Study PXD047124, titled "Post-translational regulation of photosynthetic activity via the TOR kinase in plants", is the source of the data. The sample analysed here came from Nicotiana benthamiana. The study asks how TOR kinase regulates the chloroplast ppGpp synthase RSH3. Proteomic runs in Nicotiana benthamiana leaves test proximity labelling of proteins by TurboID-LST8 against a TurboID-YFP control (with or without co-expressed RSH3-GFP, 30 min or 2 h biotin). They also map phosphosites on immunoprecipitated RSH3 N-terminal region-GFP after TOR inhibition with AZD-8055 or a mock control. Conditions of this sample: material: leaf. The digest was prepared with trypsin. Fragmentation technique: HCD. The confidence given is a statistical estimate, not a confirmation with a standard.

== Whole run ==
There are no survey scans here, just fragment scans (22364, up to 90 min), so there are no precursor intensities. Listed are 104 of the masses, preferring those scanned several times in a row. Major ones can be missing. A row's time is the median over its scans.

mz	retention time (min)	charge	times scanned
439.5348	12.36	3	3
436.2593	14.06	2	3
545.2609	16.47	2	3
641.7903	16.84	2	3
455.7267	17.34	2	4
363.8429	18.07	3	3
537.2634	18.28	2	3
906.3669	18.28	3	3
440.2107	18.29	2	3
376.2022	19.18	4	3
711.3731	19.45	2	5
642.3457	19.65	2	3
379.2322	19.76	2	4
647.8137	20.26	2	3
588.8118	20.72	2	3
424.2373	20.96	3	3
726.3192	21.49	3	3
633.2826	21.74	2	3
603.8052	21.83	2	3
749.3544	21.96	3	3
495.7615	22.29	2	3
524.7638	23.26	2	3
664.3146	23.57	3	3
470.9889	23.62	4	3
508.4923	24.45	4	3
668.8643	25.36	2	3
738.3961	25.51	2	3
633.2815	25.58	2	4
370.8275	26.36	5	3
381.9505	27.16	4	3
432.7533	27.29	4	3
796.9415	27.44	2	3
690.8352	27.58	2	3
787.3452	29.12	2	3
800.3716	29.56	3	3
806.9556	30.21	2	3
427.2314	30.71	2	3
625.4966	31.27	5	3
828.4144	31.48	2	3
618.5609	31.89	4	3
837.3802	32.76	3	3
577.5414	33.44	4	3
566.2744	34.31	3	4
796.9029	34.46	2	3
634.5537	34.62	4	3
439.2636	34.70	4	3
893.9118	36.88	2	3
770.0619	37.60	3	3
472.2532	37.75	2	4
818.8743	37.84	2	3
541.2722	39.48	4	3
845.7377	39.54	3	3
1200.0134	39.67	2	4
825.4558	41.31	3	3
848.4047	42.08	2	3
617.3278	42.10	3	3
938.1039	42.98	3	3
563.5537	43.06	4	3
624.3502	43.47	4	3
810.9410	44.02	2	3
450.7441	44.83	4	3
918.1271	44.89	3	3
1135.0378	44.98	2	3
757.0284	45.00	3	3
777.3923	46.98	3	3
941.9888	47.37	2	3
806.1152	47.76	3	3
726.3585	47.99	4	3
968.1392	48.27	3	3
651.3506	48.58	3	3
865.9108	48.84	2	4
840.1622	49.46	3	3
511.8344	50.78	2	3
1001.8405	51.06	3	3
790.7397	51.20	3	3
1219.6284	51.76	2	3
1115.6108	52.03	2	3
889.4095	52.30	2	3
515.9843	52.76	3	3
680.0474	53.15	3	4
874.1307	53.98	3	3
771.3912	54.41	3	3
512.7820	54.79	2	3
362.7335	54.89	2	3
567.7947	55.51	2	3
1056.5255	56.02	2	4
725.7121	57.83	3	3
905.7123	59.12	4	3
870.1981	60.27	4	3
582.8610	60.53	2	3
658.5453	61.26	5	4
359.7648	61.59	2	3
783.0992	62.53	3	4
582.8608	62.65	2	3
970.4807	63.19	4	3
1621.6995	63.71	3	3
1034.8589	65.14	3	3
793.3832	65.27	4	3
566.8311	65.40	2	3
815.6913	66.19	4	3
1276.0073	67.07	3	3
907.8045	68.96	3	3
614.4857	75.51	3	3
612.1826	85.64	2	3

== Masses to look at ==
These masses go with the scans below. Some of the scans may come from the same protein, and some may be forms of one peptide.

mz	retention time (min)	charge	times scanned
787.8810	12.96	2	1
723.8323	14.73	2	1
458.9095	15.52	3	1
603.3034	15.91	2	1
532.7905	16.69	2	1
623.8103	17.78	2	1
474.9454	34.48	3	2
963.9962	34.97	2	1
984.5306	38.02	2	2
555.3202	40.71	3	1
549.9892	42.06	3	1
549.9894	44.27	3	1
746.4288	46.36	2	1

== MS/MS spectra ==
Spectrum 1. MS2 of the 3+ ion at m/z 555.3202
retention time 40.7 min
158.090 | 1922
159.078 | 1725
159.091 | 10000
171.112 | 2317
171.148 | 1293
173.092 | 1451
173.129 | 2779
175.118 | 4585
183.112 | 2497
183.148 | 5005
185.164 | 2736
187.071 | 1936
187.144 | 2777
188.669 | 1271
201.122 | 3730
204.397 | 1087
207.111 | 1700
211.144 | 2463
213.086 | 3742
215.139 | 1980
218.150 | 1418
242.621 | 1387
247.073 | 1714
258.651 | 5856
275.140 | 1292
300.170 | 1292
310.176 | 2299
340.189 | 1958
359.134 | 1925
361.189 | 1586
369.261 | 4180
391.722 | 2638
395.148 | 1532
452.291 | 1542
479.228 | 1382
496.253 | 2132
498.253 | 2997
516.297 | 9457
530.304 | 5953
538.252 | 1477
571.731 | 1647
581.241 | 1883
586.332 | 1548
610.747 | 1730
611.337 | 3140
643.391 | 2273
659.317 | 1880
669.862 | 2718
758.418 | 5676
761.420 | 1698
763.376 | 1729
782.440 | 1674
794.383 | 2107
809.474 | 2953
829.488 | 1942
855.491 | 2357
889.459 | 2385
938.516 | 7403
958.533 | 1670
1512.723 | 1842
Proposed peptide: RVIM[+15.9949]PLEVVLTSYK
ID confidence: 99%
Fragment ions: b4^2+ at 258.65, y2 at 310.18, b3 at 369.26, y4 at 498.25, b4 at 516.30, y5 at 611.34, y7 at 809.47, b7 at 855.49, y8 at 938.52

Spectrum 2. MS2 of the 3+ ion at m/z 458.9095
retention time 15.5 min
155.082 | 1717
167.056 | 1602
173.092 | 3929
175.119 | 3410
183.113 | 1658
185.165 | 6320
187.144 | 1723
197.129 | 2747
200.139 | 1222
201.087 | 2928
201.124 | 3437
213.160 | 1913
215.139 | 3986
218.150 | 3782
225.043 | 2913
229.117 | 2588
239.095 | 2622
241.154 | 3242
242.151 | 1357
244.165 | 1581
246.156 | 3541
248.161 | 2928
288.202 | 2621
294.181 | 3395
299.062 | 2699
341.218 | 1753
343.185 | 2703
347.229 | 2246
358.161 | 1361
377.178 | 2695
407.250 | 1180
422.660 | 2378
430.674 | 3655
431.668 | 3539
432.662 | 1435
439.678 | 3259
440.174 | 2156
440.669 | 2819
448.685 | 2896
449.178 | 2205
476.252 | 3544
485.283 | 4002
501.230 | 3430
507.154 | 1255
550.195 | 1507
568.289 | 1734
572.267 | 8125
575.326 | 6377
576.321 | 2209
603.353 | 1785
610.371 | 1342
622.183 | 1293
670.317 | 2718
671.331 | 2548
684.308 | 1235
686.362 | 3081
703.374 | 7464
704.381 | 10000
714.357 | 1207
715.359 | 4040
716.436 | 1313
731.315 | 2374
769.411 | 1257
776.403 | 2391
Proposed peptide: KAGDEAVEVEVTK
ID confidence: 95%
Fragment ions: b2-17 at 183.11, b2 at 200.14, y2 at 248.16, y3 at 347.23, b5 at 501.23, b6 at 572.27, b7 at 671.33, y6 at 704.38

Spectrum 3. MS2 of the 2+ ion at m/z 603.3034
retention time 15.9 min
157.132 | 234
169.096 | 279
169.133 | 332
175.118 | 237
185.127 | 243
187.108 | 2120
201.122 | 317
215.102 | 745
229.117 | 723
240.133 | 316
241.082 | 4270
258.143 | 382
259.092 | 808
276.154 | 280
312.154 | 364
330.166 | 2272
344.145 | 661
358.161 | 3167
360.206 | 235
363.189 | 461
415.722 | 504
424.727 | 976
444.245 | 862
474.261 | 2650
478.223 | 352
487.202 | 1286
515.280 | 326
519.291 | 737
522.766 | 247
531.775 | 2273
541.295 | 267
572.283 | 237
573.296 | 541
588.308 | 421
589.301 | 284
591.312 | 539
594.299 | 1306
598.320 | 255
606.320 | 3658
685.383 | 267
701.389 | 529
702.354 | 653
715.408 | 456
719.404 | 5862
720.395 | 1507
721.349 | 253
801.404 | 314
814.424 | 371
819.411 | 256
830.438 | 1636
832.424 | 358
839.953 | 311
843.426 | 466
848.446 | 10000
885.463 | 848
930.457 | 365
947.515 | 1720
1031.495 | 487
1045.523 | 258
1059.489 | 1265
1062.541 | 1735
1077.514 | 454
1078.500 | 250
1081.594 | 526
Proposed peptide: [+42.0106]-TDVELSRSEK
ID confidence: 99%
Fragment ions: internal-DV-28 at 187.11, internal-LS at 201.12, internal-DV at 215.10, internal-VE at 229.12, b2-18 at 241.08, y2-18 at 258.14, b2 at 259.09, y2 at 276.15, a3 at 330.17, internal-DVE at 344.15, b3 at 358.16, y6^2+ at 360.21, y3 at 363.19, y7-18^2+ at 415.72, y7^2+ at 424.73, y8^2+ at 474.26, b4 at 487.20, y4 at 519.29, y9-18^2+ at 522.77, y9^2+ at 531.78, y5-18 at 588.31, p-18^2+ at 594.30, y5 at 606.32, y6-18 at 701.39, y6 at 719.40, y7-18 at 830.44, b7 at 843.43, y7 at 848.45, b8 at 930.46, y8 at 947.52, a9 at 1031.50, y9-17 at 1045.52, b9 at 1059.49, y9 at 1062.54

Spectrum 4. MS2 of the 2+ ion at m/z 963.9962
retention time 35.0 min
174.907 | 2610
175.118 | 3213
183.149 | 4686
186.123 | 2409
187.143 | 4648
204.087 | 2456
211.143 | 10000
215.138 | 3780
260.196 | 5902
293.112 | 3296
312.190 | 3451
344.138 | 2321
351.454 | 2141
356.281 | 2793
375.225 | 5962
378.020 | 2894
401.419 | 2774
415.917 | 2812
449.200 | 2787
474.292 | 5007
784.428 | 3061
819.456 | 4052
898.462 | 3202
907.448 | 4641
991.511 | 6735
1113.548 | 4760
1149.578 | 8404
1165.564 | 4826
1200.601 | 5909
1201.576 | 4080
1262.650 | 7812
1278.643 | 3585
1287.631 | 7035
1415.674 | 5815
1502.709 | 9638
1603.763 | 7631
Proposed peptide: LPLTSGASSGSGQYFVDLK
ID confidence: 99%
Fragment ions: a2 at 183.15, internal-LT-28 at 187.14, b2 at 211.14, internal-LT at 215.14, y2 at 260.20, internal-PLT at 312.19, y3 at 375.23, y4 at 474.29, y6 at 784.43, y18-18^2+ at 898.46, y18^2+ at 907.45, y10 at 1113.55, y11 at 1200.60, y12 at 1287.63, y14 at 1415.67, y15 at 1502.71, y16 at 1603.76

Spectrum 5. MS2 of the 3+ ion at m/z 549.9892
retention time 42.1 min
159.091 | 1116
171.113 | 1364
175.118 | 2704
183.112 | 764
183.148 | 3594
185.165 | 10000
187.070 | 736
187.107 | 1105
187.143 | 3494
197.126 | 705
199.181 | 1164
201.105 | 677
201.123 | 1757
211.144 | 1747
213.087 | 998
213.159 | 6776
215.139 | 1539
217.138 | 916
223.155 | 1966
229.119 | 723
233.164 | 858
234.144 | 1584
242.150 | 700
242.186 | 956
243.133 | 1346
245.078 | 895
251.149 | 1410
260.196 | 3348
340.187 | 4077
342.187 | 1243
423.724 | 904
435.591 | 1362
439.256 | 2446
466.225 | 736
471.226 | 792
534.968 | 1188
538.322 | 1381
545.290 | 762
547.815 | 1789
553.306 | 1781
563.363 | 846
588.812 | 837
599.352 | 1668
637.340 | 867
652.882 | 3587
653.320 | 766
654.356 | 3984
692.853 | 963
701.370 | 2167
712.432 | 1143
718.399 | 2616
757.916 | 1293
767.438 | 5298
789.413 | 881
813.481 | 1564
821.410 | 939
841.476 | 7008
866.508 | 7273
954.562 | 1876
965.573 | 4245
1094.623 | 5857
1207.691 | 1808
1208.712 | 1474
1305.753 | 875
Proposed peptide: VIMPLEVVLTSYKR
ID confidence: 99%
Fragment ions: y1 at 175.12, internal-PL-28 at 183.15, a2 at 185.17, internal-LT-28 at 187.14, internal-LT-18 at 197.13, internal-EV-28 at 201.12, internal-PL at 211.14, b2 at 213.16, internal-LT at 215.14, internal-EV at 229.12, internal-LE at 243.13, internal-PLE at 340.19, y11^3+ at 435.59, internal-PLEV at 439.26, internal-MPLE at 471.23, internal-PLEVV at 538.32, y9^2+ at 547.82, y4 at 553.31, y11^2+ at 652.88, y5 at 654.36, y12^2+ at 718.40, y6 at 767.44, y7 at 866.51, y8 at 965.57, y9 at 1094.62, y10 at 1207.69

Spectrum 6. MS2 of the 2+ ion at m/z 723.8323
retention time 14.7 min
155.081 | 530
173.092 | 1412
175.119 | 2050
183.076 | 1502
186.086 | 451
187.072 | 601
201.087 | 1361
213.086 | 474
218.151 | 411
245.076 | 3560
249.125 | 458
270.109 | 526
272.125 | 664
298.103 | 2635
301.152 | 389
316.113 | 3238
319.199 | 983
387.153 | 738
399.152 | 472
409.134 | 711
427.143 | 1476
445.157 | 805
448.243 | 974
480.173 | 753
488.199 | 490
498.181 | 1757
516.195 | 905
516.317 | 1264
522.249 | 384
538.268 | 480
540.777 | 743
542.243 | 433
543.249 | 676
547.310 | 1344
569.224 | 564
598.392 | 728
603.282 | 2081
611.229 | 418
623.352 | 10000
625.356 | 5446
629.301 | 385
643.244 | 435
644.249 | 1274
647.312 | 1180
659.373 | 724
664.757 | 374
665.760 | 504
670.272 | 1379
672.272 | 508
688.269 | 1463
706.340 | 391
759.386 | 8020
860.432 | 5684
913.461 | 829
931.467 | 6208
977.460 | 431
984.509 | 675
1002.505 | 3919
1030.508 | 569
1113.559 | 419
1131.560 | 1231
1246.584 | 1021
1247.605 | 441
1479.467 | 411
Proposed peptide: EADEAATPDVETAK
ID confidence: 99%
Fragment ions: a2 at 173.09, b2-18 at 183.08, internal-AD at 187.07, b2 at 201.09, internal-PD at 213.09, y2 at 218.15, internal-DE at 245.08, internal-EAA at 272.13, b3-18 at 298.10, b3 at 316.11, y3 at 319.20, internal-ADEA at 387.15, b4-18 at 427.14, b4 at 445.16, y4 at 448.24, a5 at 488.20, b5-18 at 498.18, b5 at 516.20, internal-PDVET at 542.24, y5 at 547.31, b6-18 at 569.22, b7-18 at 670.27, b7 at 688.27, y7 at 759.39, y8 at 860.43, y9-18 at 913.46, y9 at 931.47, y10-18 at 984.51, y10 at 1002.51, y11-18 at 1113.56, y11 at 1131.56, y12 at 1246.58

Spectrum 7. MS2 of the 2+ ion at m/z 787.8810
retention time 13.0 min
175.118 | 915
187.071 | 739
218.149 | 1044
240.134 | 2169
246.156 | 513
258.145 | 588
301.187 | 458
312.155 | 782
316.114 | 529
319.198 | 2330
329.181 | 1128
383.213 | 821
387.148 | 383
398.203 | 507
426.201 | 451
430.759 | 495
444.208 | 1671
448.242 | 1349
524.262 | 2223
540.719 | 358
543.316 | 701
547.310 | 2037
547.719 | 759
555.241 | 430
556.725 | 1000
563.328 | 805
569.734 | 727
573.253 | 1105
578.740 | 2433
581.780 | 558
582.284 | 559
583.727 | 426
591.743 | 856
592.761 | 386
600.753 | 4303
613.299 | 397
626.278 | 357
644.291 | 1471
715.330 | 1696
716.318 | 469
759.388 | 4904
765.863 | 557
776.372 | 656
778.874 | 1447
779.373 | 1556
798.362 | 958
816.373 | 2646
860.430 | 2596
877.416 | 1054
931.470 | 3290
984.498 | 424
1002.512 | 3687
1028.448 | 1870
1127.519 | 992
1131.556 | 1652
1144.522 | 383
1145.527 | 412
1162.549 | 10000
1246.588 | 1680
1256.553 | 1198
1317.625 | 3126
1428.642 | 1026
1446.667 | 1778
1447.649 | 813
Compared with scan 6, the neutral mass is about 128.10 Da heavier. The peaks in common include scan 6's y4, y5, y7, y8, y9, y10, y11 and y12. Moved by the same mass: that scan's b2 to 329.18 (b3 here), b3 to 444.21 (b4 here), b4 to 573.25 (b5 here), b5 to 644.29 (b6 here), b7 to 816.37 (b8 here).
Proposed peptide: KEADEAATPDVETAK
ID confidence: 99%
Fragment ions: internal-AD at 187.07, y2 at 218.15, b2-18 at 240.13, b2 at 258.15, a3 at 301.19, b3-17 at 312.16, internal-EAD at 316.11, y3 at 319.20, b3 at 329.18, internal-ADEA at 387.15, b4-18 at 426.20, b4 at 444.21, y4 at 448.24, y5 at 547.31, b5-18 at 555.24, b5 at 573.25, b6-18 at 626.28, b6 at 644.29, b7 at 715.33, y7 at 759.39, p-18^2+ at 778.87, p-17^2+ at 779.37, b8-18 at 798.36, b8 at 816.37, y8 at 860.43, y9 at 931.47, y10-18 at 984.50, y10 at 1002.51, b10 at 1028.45, b11 at 1127.52, y11 at 1131.56, y12 at 1246.59, b12 at 1256.55, y13 at 1317.63, b14 at 1428.64, y14 at 1446.67

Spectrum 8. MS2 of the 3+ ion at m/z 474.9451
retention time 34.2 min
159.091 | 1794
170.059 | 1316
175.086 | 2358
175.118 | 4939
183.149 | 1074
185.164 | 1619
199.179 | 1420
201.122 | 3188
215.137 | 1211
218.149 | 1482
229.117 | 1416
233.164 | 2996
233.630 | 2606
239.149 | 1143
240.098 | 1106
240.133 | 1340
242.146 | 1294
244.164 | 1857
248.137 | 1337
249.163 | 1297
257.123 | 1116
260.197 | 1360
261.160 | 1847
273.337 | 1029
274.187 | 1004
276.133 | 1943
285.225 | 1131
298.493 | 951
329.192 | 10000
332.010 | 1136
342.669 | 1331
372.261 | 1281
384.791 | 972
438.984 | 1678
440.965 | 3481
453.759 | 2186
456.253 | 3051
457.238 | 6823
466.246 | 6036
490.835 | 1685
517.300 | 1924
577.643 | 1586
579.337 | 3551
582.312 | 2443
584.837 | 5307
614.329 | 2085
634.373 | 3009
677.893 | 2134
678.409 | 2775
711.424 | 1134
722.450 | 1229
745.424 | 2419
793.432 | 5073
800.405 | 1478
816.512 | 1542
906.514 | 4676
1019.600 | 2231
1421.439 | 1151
Proposed peptide: KQFIIDVLHPGR
ID confidence: 99%
Fragment ions: y1 at 175.12, y4^2+ at 233.63, b2-18 at 239.15, b2-17 at 240.13, y3 at 329.19, y8^2+ at 453.76, y4 at 466.25, y5 at 579.34, y6 at 678.41, b6 at 745.42, y7 at 793.43, y8 at 906.51, y9 at 1019.60

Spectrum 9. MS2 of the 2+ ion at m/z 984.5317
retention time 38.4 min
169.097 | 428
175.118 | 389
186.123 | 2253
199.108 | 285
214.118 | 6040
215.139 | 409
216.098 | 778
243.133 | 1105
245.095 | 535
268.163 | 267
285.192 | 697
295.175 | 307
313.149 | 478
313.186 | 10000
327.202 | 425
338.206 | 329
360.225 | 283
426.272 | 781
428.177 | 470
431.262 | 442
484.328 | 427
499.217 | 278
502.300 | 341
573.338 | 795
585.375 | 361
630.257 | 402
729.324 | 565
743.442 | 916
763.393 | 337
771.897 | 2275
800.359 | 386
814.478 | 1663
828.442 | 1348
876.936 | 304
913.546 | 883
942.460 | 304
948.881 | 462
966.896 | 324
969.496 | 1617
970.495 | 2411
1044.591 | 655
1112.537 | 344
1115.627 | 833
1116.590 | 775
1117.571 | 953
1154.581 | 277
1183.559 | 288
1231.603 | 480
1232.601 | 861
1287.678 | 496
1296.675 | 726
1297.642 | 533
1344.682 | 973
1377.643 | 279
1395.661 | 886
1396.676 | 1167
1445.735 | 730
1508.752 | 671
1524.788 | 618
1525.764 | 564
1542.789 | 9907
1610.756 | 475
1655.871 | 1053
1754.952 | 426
Proposed peptide: NVVLPTGGDAMVAGLAAANVK
ID confidence: 99%
Fragment ions: a2 at 186.12, internal-PT at 199.11, b2 at 214.12, internal-TGG at 216.10, a3 at 285.19, b3-18 at 295.18, internal-PTGG at 313.15, b3 at 313.19, internal-LAAA at 327.20, y3 at 360.23, b4 at 426.27, internal-PTGGD at 428.18, y4 at 431.26, internal-PTGGDA at 499.22, y5 at 502.30, y6 at 573.34, y8 at 743.44, y17-17^2+ at 763.39, y17^2+ at 771.90, y9 at 814.48, y18^2+ at 828.44, y10 at 913.55, y11 at 1044.59, y12 at 1115.63, b12 at 1154.58, y14 at 1287.68, y15 at 1344.68, y16 at 1445.74, y17-18 at 1524.79, y17-17 at 1525.76, y17 at 1542.79, y18 at 1655.87, y19 at 1754.95

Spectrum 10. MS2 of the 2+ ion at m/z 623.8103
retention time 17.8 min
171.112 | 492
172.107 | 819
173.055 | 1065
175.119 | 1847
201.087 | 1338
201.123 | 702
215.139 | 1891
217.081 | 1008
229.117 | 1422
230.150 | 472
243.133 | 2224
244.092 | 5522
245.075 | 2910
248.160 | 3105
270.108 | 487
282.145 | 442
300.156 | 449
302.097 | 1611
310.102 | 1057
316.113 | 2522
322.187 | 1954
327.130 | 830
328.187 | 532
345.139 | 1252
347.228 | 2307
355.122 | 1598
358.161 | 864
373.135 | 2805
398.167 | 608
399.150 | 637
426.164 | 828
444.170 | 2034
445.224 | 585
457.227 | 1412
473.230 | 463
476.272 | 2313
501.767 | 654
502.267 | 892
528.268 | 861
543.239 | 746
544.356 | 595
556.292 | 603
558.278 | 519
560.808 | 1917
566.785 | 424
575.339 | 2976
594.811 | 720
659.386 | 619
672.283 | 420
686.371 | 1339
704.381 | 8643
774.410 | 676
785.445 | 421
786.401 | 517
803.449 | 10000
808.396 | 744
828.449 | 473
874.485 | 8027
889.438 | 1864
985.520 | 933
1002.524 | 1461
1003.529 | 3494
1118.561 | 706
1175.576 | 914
Compared with scan 2, the neutral mass is about 128.10 Da lighter. Recurring here: that scan's y2, y3 and y6. Moved by the same mass: scan 2's b5 to 373.14 (b4 here), b6 to 444.17 (b5 here), b7 to 543.24 (b6 here).
Proposed peptide: AGDEAVEVEVTK
ID confidence: 99%
Fragment ions: internal-AV at 171.11, internal-GD at 173.06, internal-EA at 201.09, internal-VT at 201.12, internal-DE-28 at 217.08, internal-VE at 229.12, y2-18 at 230.15, b3 at 244.09, internal-DE at 245.08, y2 at 248.16, internal-EAV-18 at 282.15, internal-EAV at 300.16, internal-GDE at 302.10, internal-DEA at 316.11, internal-VEV at 328.19, a4 at 345.14, y3 at 347.23, b4-18 at 355.12, internal-EVE at 358.16, b4 at 373.14, b5-18 at 426.16, b5 at 444.17, internal-VEVE at 457.23, y4 at 476.27, y9^2+ at 502.27, b6 at 543.24, y5 at 575.34, b7 at 672.28, y6-18 at 686.37, y6 at 704.38, y7-18 at 785.45, y7 at 803.45, y8 at 874.49, y9-18 at 985.52, y9 at 1003.53, y10 at 1118.56, y11 at 1175.58

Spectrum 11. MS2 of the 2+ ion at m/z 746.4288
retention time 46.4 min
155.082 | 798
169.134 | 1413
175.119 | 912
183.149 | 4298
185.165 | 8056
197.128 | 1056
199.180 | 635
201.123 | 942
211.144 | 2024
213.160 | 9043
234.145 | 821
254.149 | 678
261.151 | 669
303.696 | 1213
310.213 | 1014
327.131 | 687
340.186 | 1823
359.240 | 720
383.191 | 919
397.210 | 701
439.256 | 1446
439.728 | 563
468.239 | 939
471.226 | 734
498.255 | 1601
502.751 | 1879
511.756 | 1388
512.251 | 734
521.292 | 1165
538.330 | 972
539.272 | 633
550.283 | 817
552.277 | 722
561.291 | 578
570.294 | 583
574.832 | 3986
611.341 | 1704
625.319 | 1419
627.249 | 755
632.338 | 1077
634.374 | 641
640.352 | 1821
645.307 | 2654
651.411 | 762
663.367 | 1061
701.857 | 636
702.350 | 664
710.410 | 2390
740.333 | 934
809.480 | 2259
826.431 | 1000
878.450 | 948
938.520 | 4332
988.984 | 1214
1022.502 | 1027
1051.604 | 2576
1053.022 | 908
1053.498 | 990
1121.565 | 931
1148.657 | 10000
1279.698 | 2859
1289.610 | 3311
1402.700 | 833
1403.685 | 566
Compared with scan 5, this peptide measures about 156.10 Da lighter. The peaks in common include that scan's b2. Moved by the same mass: scan 5's y4 to 397.21 (y3 here), y5 to 498.26 (y4 here), y6 to 611.34 (y5 here), y7 to 710.41 (y6 here), y8 to 809.48 (y7 here).
Proposed peptide: VIMPLEVVLTSYK
ID confidence: 99%
Fragment ions: internal-PL-28 at 183.15, a2 at 185.17, internal-PL at 211.14, b2 at 213.16, internal-PLE at 340.19, y3 at 397.21, internal-PLEV at 439.26, internal-MPLE at 471.23, y4 at 498.26, y10^2+ at 574.83, y5 at 611.34, y11^2+ at 640.35, internal-PLEVVL at 651.41, y6 at 710.41, y7 at 809.48, y8 at 938.52, y9 at 1051.60, y10 at 1148.66, y11 at 1279.70

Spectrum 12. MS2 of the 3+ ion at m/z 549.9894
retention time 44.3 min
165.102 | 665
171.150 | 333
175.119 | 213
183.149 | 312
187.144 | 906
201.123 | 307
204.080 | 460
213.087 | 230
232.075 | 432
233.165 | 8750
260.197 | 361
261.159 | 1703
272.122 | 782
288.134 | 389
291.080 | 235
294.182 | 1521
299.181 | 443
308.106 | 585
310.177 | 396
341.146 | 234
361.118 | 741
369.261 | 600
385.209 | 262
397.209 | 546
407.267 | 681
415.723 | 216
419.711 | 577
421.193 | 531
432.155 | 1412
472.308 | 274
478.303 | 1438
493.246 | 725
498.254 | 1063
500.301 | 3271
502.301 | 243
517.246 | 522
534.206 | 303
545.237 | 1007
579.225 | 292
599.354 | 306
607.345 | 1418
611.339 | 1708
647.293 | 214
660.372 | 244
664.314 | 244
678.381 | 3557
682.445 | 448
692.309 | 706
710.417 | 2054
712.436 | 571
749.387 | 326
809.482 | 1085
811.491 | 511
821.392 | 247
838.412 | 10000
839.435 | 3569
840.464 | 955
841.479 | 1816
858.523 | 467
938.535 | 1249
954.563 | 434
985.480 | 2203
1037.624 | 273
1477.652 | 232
Relative to scan 1, the neutral mass is about 15.99 Da lighter. The peaks in common include scan 1's b3, y2, y4, y5 and y7. Moved by the same mass: scan 1's b4 to 500.30.
Proposed peptide: RVIMPLEVVLTSYK
ID confidence: 99%
Fragment ions: b5^2+ at 299.18, y2 at 310.18, b3 at 369.26, y3 at 397.21, a4 at 472.31, y4 at 498.25, b4 at 500.30, y5 at 611.34, y6 at 710.42, y7 at 809.48, b9 at 1037.62

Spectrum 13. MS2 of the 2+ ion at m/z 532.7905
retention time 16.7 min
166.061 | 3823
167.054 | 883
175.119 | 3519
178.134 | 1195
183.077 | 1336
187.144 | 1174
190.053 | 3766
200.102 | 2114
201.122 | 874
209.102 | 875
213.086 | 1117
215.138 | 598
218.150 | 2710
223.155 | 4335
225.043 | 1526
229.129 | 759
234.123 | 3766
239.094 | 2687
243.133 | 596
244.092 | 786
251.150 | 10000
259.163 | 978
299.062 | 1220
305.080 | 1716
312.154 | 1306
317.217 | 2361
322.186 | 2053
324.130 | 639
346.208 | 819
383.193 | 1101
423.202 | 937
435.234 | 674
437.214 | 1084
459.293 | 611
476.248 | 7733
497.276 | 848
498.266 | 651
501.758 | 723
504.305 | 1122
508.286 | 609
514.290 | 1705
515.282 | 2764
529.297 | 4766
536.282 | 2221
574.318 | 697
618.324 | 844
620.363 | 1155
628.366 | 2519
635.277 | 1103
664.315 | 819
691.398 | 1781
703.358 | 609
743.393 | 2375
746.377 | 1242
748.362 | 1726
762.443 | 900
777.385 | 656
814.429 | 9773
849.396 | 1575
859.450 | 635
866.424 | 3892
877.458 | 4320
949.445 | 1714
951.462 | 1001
Proposed peptide: LHADVPDVAK
ID confidence: 99%
Fragment ions: y2-17 at 201.12, internal-HA at 209.10, internal-PD at 213.09, y2 at 218.15, a2 at 223.16, b2 at 251.15, internal-DVP at 312.15, y3 at 317.22, b3 at 322.19, internal-HAD at 324.13, internal-ADVP at 383.19, internal-HADV at 423.20, b4 at 437.21, y9^2+ at 476.25, a5 at 508.29, y5 at 529.30, b5 at 536.28, y6 at 628.37, y7 at 743.39, b7 at 748.36, y8 at 814.43

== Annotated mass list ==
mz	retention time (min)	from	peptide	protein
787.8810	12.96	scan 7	KEADEAATPDVETAK	H/ACA ribonucleoprotein complex subunit 4-like (A0A1S4C2X0)
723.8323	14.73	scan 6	EADEAATPDVETAK	H/ACA ribonucleoprotein complex subunit 4-like (A0A1S4C2X0)
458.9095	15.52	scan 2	KAGDEAVEVEVTK	H/ACA ribonucleoprotein complex subunit 4-like (A0A1S4C2X0)
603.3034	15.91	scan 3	[+42.0106]-TDVELSRSEK	H/ACA ribonucleoprotein complex subunit 4-like (A0A1S4C2X0)
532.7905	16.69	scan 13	LHADVPDVAK	H/ACA ribonucleoprotein complex subunit 4-like (A0A1S4C2X0)
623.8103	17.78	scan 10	AGDEAVEVEVTK	H/ACA ribonucleoprotein complex subunit 4-like (A0A1S4C2X0)
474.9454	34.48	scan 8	KQFIIDVLHPGR	40S ribosomal protein S24 (A0A1U7XRC3)
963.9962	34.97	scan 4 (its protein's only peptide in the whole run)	LPLTSGASSGSGQYFVDLK	Aspartic proteinase nepenthesin-1 (A0A1U7VXI2) (rests on one peptide)
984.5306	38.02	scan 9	NVVLPTGGDAMVAGLAAANVK	H/ACA ribonucleoprotein complex subunit 4-like (A0A1S4C2X0)
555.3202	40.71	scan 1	RVIM[+15.9949]PLEVVLTSYK	H/ACA ribonucleoprotein complex subunit 4-like (A0A1S4C2X0)
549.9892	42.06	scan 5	VIMPLEVVLTSYKR	H/ACA ribonucleoprotein complex subunit 4-like (A0A1S4C2X0)
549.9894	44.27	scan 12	RVIMPLEVVLTSYK	H/ACA ribonucleoprotein complex subunit 4-like (A0A1S4C2X0)
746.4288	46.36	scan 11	VIMPLEVVLTSYK	H/ACA ribonucleoprotein complex subunit 4-like (A0A1S4C2X0)

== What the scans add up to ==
- Scans 1, 2, 3, 5, 6, 7, 9, 10, 11, 12 and 13: 10 peptides of H/ACA ribonucleoprotein complex subunit 4-like (LOC107814582, A0A1S4C2X0, Nicotiana tabacum). These scans cover residues 2-11, 165-174, 290-304, 421-441, 500-512 and 520-534 of its 601 residues.